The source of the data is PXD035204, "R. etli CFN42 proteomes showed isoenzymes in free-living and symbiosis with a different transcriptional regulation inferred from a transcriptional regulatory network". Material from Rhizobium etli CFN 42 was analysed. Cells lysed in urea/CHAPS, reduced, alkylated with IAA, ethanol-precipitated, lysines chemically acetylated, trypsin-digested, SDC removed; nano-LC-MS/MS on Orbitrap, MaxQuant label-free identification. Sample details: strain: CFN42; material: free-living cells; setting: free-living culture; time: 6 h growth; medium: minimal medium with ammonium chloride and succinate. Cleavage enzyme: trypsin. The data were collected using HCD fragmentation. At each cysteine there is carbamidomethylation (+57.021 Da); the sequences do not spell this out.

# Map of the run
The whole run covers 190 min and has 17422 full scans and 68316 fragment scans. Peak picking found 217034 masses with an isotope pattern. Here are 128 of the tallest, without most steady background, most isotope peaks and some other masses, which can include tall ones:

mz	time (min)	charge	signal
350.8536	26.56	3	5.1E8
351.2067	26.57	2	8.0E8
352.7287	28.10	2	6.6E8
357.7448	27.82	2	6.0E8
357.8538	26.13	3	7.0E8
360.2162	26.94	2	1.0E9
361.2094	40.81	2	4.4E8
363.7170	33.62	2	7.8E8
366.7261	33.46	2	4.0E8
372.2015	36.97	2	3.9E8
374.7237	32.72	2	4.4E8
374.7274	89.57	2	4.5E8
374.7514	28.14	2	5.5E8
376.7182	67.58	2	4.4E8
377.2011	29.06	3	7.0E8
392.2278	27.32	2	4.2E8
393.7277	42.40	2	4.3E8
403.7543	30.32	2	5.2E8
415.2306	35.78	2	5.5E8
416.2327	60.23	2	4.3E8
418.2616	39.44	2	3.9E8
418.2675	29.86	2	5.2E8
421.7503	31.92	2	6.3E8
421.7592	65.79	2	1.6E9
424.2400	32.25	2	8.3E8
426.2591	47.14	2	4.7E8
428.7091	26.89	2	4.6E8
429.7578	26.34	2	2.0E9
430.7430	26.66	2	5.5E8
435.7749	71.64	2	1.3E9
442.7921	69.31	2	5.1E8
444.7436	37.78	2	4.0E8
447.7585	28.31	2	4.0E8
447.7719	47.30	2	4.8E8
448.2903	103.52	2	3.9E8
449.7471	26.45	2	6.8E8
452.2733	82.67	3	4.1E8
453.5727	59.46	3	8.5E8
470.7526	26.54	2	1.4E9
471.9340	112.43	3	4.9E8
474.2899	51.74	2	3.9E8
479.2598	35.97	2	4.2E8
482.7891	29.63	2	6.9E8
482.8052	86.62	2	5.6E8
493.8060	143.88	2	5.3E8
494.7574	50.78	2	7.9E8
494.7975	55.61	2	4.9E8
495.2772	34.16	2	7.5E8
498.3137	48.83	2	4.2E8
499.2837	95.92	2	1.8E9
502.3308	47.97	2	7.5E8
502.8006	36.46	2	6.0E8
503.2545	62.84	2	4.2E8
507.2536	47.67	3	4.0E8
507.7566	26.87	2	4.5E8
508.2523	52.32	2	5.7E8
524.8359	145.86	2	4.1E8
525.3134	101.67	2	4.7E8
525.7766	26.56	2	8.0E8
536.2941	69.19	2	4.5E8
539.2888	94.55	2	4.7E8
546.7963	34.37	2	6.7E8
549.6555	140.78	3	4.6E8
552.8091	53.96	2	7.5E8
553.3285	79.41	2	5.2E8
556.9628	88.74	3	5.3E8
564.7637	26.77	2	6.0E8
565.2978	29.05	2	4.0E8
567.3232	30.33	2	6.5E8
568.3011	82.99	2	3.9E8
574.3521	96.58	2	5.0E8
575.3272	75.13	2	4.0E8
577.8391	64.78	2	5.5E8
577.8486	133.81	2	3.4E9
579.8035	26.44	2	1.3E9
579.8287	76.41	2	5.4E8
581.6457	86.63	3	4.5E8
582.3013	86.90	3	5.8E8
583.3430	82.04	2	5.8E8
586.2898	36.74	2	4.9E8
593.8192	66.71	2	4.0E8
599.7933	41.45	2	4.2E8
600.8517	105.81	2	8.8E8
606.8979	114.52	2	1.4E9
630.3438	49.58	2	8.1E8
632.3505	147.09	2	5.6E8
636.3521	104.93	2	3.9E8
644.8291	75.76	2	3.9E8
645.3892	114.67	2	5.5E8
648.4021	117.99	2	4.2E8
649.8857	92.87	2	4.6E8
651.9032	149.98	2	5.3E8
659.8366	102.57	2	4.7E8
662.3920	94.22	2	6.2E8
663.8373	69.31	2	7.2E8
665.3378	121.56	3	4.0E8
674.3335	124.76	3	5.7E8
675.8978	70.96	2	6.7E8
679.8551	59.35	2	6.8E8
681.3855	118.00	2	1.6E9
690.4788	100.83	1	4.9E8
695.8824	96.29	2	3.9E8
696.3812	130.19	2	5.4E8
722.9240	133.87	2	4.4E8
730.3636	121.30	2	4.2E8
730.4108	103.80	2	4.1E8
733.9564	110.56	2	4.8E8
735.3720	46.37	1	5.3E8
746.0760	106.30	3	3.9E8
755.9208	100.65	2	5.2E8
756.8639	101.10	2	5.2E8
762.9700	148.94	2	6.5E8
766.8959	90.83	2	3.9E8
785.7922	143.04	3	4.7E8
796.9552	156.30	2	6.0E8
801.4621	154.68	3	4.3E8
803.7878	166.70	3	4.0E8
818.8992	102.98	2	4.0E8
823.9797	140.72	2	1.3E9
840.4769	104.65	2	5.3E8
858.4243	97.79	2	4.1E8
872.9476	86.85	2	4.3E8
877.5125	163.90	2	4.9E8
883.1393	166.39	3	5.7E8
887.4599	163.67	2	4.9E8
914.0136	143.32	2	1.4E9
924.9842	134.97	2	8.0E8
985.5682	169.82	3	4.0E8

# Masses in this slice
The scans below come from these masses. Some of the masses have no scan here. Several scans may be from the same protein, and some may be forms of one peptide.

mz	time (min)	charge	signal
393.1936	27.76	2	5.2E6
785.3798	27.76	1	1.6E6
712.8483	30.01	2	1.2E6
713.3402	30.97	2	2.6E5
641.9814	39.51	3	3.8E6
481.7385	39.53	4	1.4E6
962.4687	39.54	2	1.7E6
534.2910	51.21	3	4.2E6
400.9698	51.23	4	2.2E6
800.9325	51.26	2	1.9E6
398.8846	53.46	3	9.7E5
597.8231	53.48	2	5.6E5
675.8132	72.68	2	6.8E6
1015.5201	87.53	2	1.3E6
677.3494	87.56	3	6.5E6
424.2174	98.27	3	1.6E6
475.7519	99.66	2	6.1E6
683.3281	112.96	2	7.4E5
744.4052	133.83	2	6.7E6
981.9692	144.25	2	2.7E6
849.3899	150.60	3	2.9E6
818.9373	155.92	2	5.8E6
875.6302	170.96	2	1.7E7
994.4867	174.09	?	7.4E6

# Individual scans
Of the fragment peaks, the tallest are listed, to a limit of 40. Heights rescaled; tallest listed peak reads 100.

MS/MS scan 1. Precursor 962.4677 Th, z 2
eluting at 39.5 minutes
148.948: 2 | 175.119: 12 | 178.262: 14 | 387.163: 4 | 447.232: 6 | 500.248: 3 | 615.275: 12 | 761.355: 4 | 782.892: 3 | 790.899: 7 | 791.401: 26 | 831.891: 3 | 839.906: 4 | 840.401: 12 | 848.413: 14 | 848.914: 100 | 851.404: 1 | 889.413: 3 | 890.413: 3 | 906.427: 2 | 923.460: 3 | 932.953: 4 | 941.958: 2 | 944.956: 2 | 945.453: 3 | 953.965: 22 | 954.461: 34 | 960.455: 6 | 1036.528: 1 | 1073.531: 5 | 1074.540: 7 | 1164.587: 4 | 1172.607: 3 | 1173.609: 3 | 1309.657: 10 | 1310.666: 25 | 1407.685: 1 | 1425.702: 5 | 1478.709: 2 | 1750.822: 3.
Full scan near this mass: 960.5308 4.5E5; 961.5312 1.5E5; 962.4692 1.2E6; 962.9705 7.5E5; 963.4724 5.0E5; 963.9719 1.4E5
First choice: LDDRDHVIAQGQENSAR 99%
Protein: Plasmid partitioning protein RepBb (repBb, Q2K287)
Peak labels: 175.119: y(1), 387.163: int(DDR), 447.232: y(4), 500.248: b(4), 615.275: b(5), 761.355: y(7), 790.899: y(14)++, 848.413: y(15)++, 851.404: b(7), 889.413: y(8), 960.455: y(9), 1073.531: y(10), 1074.540: y(10) isotope, 1172.607: y(11), 1173.609: y(11) isotope, 1309.657: y(12)

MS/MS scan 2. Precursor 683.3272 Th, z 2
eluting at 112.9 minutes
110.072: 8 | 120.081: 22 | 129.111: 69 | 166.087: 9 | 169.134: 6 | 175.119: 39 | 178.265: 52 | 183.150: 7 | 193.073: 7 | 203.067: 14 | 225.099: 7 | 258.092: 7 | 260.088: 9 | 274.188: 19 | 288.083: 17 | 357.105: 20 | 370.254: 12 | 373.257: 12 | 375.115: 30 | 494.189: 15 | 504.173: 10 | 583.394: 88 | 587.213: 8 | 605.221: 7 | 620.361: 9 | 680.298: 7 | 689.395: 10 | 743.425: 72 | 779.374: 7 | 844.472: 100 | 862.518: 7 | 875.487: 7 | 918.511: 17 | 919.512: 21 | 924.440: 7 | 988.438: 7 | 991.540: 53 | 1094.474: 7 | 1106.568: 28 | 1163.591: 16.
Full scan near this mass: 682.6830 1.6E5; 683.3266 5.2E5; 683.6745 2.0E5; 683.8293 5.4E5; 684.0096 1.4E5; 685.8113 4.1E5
First choice: SN[Deamidated]GDFTCPIVVR 98%
Protein: 3-methyl-2-oxobutanoate dehydrogenase (2-methylpropanoyl-transferring) (bkDa2, Q2K1B4)
Peak labels: 120.081: F immonium, 175.119: y(1), 203.067: b(2), 258.092: int(CP), 260.088: b(3), 274.188: y(2), 288.083: int(N[Deamidated]GD), 357.105: b(4)-H2O, 373.257: y(3), 375.115: b(4), 504.173: b(5)-H2O, 583.394: y(5), 605.221: b(6)-H2O, 743.425: y(6), 844.472: y(7), 991.540: y(8), 1106.568: y(9), 1163.591: y(10)

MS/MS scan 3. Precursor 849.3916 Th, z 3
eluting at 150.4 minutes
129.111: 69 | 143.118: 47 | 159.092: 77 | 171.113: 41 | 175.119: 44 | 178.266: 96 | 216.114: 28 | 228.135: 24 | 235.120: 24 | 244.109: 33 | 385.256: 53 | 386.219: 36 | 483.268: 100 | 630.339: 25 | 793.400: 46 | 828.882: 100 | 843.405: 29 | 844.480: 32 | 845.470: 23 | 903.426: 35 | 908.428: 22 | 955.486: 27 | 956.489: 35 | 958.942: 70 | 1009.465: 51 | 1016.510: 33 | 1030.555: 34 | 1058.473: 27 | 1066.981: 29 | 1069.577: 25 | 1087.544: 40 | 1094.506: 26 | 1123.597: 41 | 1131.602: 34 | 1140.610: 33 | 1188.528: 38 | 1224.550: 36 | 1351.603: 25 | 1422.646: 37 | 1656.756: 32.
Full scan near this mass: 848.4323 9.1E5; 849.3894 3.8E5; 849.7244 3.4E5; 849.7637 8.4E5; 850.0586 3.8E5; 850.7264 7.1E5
First choice: VAGWDTPYPHAQEWDYFPGPGR 99%
Protein: 3-methyl-2-oxobutanoate dehydrogenase (2-methylpropanoyl-transferring) (bkDa2, Q2K1B4)
Peak labels: 143.118: a(2), 159.092: W immonium, 171.113: b(2), 175.119: y(1), 216.114: int(GW-CO), 228.135: b(3), 235.120: int(PH), 244.109: int(GW), 386.219: y(4), 483.268: y(5), 630.339: y(6), 793.400: y(7), 828.882: y(14)++, 908.428: y(8), 958.942: y(16)++, 1009.465: y(17)++, 1058.473: y(18)-NH3++, 1066.981: y(18)++, 1094.506: y(9), 1188.528: y(20)++, 1351.603: y(11), 1422.646: y(12), 1656.756: y(14)

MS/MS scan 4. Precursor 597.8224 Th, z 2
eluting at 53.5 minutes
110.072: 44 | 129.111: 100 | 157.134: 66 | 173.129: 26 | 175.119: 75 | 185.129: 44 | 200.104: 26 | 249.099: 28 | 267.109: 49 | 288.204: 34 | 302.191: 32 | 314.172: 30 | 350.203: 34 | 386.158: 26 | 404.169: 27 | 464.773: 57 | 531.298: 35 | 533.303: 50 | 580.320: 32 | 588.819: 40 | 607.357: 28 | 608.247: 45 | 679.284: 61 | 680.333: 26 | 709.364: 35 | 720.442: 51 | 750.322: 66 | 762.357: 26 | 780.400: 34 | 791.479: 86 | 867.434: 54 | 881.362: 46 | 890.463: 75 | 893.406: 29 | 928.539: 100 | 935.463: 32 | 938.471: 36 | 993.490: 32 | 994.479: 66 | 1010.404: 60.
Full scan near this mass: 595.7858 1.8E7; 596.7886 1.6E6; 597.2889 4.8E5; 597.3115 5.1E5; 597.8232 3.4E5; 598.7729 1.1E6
First choice: EHHAIFTAIR 99%
Protein: Transcriptional regulator protein, GntR family (RHE_PE00398, Q2K138)
Peak labels: 110.072: H immonium, 175.119: y(1), 249.099: b(2)-H2O, 267.109: b(2), 288.204: y(2), 386.158: b(3)-H2O, 404.169: b(3), 464.773: y(8)++, 533.303: y(9)++, 588.819: p-H2O++, 607.357: y(5), 720.442: y(6), 791.479: y(7), 928.539: y(8)
Looks chimeric with: AIEMAASACDR (2+, m/z 597.77): 185.129: b(2), 314.172: b(3), 608.247: y(5), 679.284: y(6), 750.322: y(7), 881.362: y(8), 1010.404: y(9)

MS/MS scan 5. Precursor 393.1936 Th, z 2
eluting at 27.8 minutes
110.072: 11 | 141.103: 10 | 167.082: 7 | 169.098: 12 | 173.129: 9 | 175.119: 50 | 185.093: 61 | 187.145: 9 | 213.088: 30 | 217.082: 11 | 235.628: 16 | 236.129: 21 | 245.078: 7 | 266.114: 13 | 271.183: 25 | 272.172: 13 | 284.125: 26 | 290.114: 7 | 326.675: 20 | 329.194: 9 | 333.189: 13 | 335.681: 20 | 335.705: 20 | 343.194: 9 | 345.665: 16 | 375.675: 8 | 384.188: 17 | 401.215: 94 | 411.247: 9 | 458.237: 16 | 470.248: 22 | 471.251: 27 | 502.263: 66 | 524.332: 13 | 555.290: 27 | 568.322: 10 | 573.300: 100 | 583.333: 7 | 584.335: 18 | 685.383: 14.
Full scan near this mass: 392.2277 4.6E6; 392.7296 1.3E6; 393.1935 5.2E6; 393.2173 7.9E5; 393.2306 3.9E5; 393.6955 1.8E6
First choice: DPATPER 99%
Protein: Precorrin-8x Methylmutase protein (cobH, Q2JZY9)
Peak labels: 141.103: int(PA-CO), 169.098: int(PA), 175.119: y(1), 185.093: a(2), 213.088: b(2), 266.114: b(3)-H2O, 284.125: b(3), 326.675: y(6)-H2O++, 335.681: y(6)++, 384.188: p-H2O++, 401.215: y(3), 502.263: y(4), 555.290: y(5)-H2O, 573.300: y(5)

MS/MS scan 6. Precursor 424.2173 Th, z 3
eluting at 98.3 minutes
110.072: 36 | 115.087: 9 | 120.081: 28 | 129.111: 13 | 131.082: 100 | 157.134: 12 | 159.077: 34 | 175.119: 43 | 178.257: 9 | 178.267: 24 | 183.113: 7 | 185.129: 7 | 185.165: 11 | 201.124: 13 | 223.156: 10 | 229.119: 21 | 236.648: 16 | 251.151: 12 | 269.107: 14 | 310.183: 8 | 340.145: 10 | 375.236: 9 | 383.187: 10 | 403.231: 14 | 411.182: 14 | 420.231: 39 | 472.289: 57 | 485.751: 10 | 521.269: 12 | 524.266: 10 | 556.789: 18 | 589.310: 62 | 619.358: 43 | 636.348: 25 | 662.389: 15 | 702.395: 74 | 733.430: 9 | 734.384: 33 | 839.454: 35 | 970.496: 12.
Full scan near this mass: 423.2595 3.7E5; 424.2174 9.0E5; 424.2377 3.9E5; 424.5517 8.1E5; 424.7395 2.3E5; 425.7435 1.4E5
First choice: SAAAMHLWLDR 99%
Protein: Precorrin-8x Methylmutase protein (cobH, Q2JZY9)
Peak labels: 110.072: H immonium, 131.082: a(2), 159.077: b(2), 175.119: y(1), 223.156: int(HL-CO), 251.151: int(HL), 269.107: int(MH), 340.145: int(AMH), 403.231: y(3), 411.182: int(AAMH), 420.231: y(6)++, 485.751: y(7)++, 521.269: y(8)++, 556.789: y(9)++, 589.310: y(4), 702.395: y(5), 839.454: y(6), 970.496: y(7)
Looks chimeric with: IDFPISR (2+, m/z 424.24): 229.119: b(2), 375.236: y(3), 472.289: y(4), 619.358: y(5), 734.384: y(6)

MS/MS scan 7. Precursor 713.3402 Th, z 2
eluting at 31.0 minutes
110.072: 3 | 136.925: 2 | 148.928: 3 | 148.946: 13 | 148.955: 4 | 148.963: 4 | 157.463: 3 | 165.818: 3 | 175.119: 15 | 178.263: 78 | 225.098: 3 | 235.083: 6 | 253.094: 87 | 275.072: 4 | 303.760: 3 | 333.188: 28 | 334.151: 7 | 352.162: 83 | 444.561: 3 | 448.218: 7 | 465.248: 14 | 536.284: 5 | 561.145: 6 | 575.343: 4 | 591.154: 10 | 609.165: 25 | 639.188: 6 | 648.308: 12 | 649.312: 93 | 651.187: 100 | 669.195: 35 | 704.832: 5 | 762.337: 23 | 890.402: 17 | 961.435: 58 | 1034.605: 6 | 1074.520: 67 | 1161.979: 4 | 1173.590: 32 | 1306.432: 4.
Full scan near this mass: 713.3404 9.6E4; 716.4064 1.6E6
First choice: DHVIAQGQEN[Deamidated]SAR 95%
Protein: Plasmid partitioning protein RepBb (repBb, Q2K287)
Peak labels: 110.072: H immonium, 175.119: y(1), 225.098: a(2), 235.083: b(2)-H2O, 253.094: b(2), 333.188: y(3), 334.151: b(3)-H2O, 352.162: b(3), 448.218: y(4), 465.248: b(4), 536.284: b(5), 704.832: p-NH3++, 762.337: y(7), 890.402: y(8), 961.435: y(9), 1074.520: y(10), 1173.590: y(11)

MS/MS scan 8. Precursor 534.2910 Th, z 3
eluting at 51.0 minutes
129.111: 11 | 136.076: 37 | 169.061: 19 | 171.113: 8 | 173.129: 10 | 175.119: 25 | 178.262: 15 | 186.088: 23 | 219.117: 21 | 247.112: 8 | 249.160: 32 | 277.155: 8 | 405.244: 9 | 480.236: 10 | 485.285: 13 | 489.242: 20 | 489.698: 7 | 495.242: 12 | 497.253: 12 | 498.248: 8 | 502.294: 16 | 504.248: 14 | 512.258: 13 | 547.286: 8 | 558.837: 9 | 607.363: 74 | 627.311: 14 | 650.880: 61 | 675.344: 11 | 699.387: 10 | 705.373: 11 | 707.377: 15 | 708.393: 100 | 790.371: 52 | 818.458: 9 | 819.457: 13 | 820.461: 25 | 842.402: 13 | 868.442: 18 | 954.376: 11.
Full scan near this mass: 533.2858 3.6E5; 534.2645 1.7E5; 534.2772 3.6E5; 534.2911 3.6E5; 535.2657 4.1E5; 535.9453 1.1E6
First choice: GQDSPILVRPHPER 90%
Protein: Plasmid partitioning protein RepBb (repBb, Q2K287)
Peak labels: 169.061: b(2)-NH3, 175.119: y(1), 186.088: b(2), 502.294: y(8)++, 558.837: y(9)++, 607.363: y(10)++, 650.880: y(11)++, 699.387: y(12)-H2O++, 708.393: y(12)++

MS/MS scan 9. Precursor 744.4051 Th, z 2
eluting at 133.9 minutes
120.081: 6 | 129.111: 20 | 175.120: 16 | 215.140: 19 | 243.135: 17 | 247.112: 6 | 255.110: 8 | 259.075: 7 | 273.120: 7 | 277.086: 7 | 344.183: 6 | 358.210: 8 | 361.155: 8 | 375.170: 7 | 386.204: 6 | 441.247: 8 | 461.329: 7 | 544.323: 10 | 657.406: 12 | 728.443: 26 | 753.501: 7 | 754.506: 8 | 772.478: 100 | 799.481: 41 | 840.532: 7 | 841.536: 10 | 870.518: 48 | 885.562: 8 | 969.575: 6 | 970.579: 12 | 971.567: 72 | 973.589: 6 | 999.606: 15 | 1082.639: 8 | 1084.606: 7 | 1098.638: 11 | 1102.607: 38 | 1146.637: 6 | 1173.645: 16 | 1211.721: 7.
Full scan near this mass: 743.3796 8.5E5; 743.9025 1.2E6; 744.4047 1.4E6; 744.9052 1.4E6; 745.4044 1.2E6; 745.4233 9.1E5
First choice: LGGSAMTAAAINALAR 50%; alternatively LGGSAMTAAALNALAR 50%
These differ only by I and L, which have the same mass.
Protein: Precorrin-8x Methylmutase protein (cobH, Q2JZY9)
Peak labels (best match): 175.120: y(1), 273.120: int(GGSA), 358.210: a(5), 375.170: int(AMTA), 386.204: b(5), 544.323: y(5), 657.406: y(6), 728.443: y(7), 799.481: y(8), 870.518: y(9), 971.567: y(10), 1084.606: y(11)-H2O, 1102.607: y(11), 1173.645: y(12)

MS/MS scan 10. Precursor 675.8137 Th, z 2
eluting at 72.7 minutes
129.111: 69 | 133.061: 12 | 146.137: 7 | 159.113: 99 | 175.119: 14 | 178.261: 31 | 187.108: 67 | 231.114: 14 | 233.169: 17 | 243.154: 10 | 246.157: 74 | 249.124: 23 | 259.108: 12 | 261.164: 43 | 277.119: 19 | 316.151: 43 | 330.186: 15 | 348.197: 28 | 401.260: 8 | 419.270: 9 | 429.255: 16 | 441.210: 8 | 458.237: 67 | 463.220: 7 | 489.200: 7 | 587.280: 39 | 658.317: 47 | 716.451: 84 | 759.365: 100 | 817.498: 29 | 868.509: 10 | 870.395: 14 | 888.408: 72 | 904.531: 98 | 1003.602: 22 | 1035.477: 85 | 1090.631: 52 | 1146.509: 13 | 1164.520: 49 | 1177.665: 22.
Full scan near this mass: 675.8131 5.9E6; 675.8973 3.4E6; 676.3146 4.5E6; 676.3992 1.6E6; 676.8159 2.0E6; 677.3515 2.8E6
First choice: SVEFETAEPDAR 99%
Protein: Plasmid partitioning protein RepBb (repBb, Q2K287)
Peak labels: 159.113: a(2), 175.119: y(1), 187.108: b(2), 246.157: y(2), 249.124: int(EF-CO), 259.108: int(EF-H2O), 277.119: int(EF), 316.151: b(3), 441.210: y(4)-NH3, 458.237: y(4), 463.220: b(4), 587.280: y(5), 658.317: y(6), 759.365: y(7), 870.395: y(8)-H2O, 888.408: y(8), 1035.477: y(9), 1146.509: y(10)-H2O, 1164.520: y(10)

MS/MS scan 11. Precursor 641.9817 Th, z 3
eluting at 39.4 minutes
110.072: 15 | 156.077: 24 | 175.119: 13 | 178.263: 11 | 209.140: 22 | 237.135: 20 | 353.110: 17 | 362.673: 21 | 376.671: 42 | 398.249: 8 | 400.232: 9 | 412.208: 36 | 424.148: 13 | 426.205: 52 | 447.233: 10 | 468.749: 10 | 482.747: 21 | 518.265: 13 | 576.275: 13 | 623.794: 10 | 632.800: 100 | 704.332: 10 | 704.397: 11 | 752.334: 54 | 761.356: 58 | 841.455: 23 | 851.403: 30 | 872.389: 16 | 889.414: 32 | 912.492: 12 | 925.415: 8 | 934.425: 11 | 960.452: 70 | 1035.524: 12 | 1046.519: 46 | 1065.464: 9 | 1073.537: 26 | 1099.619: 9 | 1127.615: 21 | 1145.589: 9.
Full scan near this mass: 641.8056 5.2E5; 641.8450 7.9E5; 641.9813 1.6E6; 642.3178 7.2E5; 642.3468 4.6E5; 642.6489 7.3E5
The same neutral mass as scan 1, in a different charge state and at about the same time. Shared peaks include that scan's b(7), y(1), y(4), y(7), y(8), y(9) and y(10).
First choice: LDDRDHVIAQGQENSAR 99%
Protein: Plasmid partitioning protein RepBb (repBb, Q2K287)
Peak labels: 110.072: H immonium, 175.119: y(1), 209.140: int(HV-CO), 237.135: int(HV), 376.671: b(6)++, 426.205: b(7)++, 447.233: y(4), 482.747: b(8)++, 518.265: b(9)++, 576.275: y(5), 704.332: y(6), 752.334: b(6), 761.356: y(7), 851.403: b(7), 872.389: y(8)-NH3, 889.414: y(8), 960.452: y(9), 1035.524: b(9), 1073.537: y(10)

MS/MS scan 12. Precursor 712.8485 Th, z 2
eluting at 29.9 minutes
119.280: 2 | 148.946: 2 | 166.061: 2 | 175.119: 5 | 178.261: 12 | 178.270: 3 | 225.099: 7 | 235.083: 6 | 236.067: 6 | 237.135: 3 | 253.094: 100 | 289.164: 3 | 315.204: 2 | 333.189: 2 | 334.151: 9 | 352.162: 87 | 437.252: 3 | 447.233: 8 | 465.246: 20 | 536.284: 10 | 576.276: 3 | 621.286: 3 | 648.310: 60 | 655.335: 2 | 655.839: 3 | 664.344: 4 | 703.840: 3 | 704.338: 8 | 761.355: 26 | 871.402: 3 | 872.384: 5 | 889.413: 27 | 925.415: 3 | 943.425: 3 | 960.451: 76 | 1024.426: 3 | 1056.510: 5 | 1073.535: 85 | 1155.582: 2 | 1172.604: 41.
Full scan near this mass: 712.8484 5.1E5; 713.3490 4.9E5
Against scan 7, this peptide measures about 0.98 Da lighter. The peaks in common include scan 7's b(2), b(3), b(4), b(5), y(1) and y(3). Shifted by that mass: that scan's y(4) to 447.233, y(7) to 761.355, y(8) to 889.413, y(9) to 960.451, y(10) to 1073.535.
First choice: DHVIAQGQENSAR 99%
Protein: Plasmid partitioning protein RepBb (repBb, Q2K287)
Peak labels: 175.119: y(1), 225.099: a(2), 235.083: b(2)-H2O, 237.135: int(HV), 253.094: b(2), 333.189: y(3), 334.151: b(3)-H2O, 352.162: b(3), 437.252: a(4), 447.233: y(4), 465.246: b(4), 536.284: b(5), 576.276: y(5), 655.335: y(12)++, 655.839: y(12)++ isotope, 664.344: b(6), 703.840: p-H2O++, 704.338: y(6), 761.355: y(7), 871.402: y(8)-H2O, 872.384: y(8)-NH3, 889.413: y(8), 943.425: y(9)-NH3, 960.451: y(9), 1056.510: y(10)-NH3, 1073.535: y(10), 1155.582: y(11)-NH3, 1172.604: y(11)

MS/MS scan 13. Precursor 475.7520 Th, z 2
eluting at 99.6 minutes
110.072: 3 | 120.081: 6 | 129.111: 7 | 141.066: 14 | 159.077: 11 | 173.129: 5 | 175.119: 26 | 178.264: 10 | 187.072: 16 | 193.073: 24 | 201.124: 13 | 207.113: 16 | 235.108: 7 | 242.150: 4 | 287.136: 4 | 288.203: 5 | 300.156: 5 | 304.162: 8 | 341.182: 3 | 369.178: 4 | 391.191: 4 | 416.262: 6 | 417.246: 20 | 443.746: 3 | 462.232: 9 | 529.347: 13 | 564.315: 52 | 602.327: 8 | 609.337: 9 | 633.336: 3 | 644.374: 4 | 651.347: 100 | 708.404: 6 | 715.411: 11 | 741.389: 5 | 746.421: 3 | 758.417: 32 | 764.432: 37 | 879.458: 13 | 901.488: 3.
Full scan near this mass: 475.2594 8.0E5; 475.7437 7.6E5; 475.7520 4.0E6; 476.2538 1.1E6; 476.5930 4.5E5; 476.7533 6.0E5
First choice: ADLSFIER 99%
Protein: Plasmid partitioning protein RepBb (repBb, Q2K287)
Peak labels: 120.081: F immonium, 159.077: a(2), 173.129: int(LS-CO), 175.119: y(1), 187.072: b(2), 201.124: int(LS), 207.113: int(SF-CO), 235.108: int(SF), 287.136: y(2)-NH3, 300.156: b(3), 304.162: y(2), 369.178: b(4)-H2O, 417.246: y(3), 564.315: y(4), 633.336: y(5)-H2O, 651.347: y(5), 746.421: y(6)-H2O, 764.432: y(6), 879.458: y(7)

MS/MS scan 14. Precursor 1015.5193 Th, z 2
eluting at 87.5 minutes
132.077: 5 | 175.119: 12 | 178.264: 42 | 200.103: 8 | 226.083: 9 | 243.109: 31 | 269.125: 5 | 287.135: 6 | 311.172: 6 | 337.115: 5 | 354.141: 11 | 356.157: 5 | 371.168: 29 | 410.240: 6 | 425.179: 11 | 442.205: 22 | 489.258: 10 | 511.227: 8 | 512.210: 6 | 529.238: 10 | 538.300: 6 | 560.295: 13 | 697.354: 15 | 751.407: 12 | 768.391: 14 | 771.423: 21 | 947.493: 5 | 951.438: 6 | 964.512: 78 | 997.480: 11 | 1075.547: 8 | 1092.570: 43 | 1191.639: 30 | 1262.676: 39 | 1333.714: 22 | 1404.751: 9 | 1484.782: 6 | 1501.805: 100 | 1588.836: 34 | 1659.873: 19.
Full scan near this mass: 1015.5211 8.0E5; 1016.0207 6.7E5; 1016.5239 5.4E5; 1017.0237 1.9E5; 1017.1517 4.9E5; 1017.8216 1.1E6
First choice: NQQASPAAAVQPVAHAWQR 99%
Protein: Plasmid partitioning protein RepBb (repBb, Q2K287)
Peak labels: 175.119: y(1), 200.103: int(QA), 226.083: b(2)-NH3, 243.109: b(2), 269.125: int(QAS-H2O), 287.135: int(QAS), 311.172: int(PAAA), 354.141: b(3)-NH3, 371.168: b(3), 410.240: int(PAAAV), 425.179: b(4)-NH3, 442.205: b(4), 489.258: y(3), 511.227: b(5)-H2O, 512.210: b(5)-NH3, 529.238: b(5), 538.300: int(PAAAVQ), 560.295: y(4), 697.354: y(5), 751.407: y(14)++, 768.391: y(6), 947.493: y(8)-NH3, 964.512: y(8), 1075.547: y(9)-NH3, 1092.570: y(9), 1191.639: y(10), 1262.676: y(11), 1333.714: y(12), 1404.751: y(13), 1484.782: y(14)-NH3, 1501.805: y(14), 1588.836: y(15), 1659.873: y(16)

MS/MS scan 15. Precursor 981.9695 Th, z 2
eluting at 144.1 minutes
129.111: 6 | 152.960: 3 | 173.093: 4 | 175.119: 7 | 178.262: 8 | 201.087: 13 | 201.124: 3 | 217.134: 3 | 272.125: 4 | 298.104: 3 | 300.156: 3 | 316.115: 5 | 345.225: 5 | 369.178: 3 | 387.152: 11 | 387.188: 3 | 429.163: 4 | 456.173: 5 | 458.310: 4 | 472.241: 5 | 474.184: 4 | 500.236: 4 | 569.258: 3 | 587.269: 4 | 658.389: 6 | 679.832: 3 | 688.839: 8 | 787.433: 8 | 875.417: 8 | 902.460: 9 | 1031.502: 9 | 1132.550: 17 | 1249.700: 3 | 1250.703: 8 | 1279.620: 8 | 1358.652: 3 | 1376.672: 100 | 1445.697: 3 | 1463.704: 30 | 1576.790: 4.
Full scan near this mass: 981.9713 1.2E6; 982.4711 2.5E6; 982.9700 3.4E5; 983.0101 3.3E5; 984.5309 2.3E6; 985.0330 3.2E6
First choice: AEADLSPFTEDEAEIAVR 99%
Protein: Precorrin-8x Methylmutase protein (cobH, Q2JZY9)
Peak labels: 173.093: a(2), 175.119: y(1), 201.087: b(2), 201.124: int(LS), 272.125: b(3), 298.104: int(EAD-H2O), 300.156: int(ADL), 316.115: int(EAD), 345.225: y(3), 387.152: b(4), 387.188: int(ADLS), 458.310: y(4), 472.241: a(5), 500.236: b(5), 569.258: b(6)-H2O, 587.269: b(6), 658.389: y(6), 679.832: y(12)-H2O++, 688.839: y(12)++, 787.433: y(7), 902.460: y(8), 1031.502: y(9), 1132.550: y(10), 1279.620: y(11), 1358.652: y(12)-H2O, 1376.672: y(12), 1445.697: y(13)-H2O, 1463.704: y(13), 1576.790: y(14)

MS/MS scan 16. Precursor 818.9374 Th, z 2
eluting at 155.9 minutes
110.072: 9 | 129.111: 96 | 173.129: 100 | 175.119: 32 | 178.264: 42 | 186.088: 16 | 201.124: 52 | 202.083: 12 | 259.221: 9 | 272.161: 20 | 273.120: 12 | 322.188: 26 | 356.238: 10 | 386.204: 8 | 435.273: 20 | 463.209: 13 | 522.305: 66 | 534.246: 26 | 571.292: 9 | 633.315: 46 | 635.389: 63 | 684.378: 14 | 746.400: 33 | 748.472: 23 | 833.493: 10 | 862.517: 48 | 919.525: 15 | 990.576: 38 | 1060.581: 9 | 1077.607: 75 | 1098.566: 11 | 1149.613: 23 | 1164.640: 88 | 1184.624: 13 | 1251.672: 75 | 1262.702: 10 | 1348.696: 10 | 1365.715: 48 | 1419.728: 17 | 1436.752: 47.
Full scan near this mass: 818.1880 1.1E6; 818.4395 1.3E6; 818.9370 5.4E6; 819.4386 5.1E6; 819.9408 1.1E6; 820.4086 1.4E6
First choice: SIANSSSQNILSLFR 99%
Protein: Flagellin (flaCch1, Q2KCF1)
Peak labels: 173.129: a(2), 175.119: y(1), 186.088: int(AN), 201.124: b(2), 202.083: int(NS), 272.161: b(3), 273.120: int(ANS), 322.188: y(2), 386.204: b(4), 435.273: y(3), 522.305: y(4), 635.389: y(5), 748.472: y(6), 862.517: y(7), 990.576: y(8), 1060.581: y(9)-NH3, 1077.607: y(9), 1164.640: y(10), 1251.672: y(11), 1348.696: y(12)-NH3, 1365.715: y(12), 1419.728: y(13)-NH3, 1436.752: y(13)

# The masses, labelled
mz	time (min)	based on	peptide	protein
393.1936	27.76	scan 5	DPATPER	cobH
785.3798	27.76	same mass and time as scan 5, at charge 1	DPATPER	cobH
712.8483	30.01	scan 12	DHVIAQGQENSAR	repBb
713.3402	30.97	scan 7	DHVIAQGQEN[Deamidated]SAR	repBb
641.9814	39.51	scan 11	LDDRDHVIAQGQENSAR	repBb
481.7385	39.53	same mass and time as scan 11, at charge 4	LDDRDHVIAQGQENSAR	repBb
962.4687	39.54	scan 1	LDDRDHVIAQGQENSAR	repBb
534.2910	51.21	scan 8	GQDSPILVRPHPER	repBb
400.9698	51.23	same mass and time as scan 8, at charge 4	GQDSPILVRPHPER	repBb
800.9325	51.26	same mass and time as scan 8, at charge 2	GQDSPILVRPHPER	repBb
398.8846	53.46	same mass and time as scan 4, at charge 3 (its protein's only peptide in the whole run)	EHHAIFTAIR	Transcriptional regulator protein, GntR family (Q2K138) (rests on one peptide)
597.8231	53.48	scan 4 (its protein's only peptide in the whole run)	EHHAIFTAIR	Transcriptional regulator protein, GntR family (Q2K138) (rests on one peptide)
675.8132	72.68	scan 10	SVEFETAEPDAR	repBb
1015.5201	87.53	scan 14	NQQASPAAAVQPVAHAWQR	repBb
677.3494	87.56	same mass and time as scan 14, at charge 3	NQQASPAAAVQPVAHAWQR	repBb
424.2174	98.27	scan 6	SAAAMHLWLDR	cobH
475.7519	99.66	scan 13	ADLSFIER	repBb
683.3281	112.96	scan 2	SN[Deamidated]GDFTCPIVVR	bkDa2
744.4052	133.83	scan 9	LGGSAMTAAAINALAR (I or L uncertain)	cobH
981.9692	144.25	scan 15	AEADLSPFTEDEAEIAVR	cobH
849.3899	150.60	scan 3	VAGWDTPYPHAQEWDYFPGPGR	bkDa2
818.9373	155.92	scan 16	SIANSSSQNILSLFR	flaCch1
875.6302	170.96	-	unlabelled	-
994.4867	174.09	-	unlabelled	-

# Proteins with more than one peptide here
- Scans 1, 7, 8, 10, 11, 12, 13 and 14: 6 peptides of Plasmid partitioning protein RepBb (repBb, Q2K287). These scans cover residues 108-121, 151-175, 254-265 and 276-294 of its 349 residues.
- Scans 2 and 3: 2 peptides of 3-methyl-2-oxobutanoate dehydrogenase (2-methylpropanoyl-transferring) (bkDa2, Q2K1B4). These scans cover residues 105-116 and 305-326 of its 337 residues.
- Scans 5, 6, 9 and 15: 4 peptides of Precorrin-8x Methylmutase protein (cobH, Q2JZY9). These scans cover residues 23-40, 102-108, 117-127 and 192-207 of its 210 residues.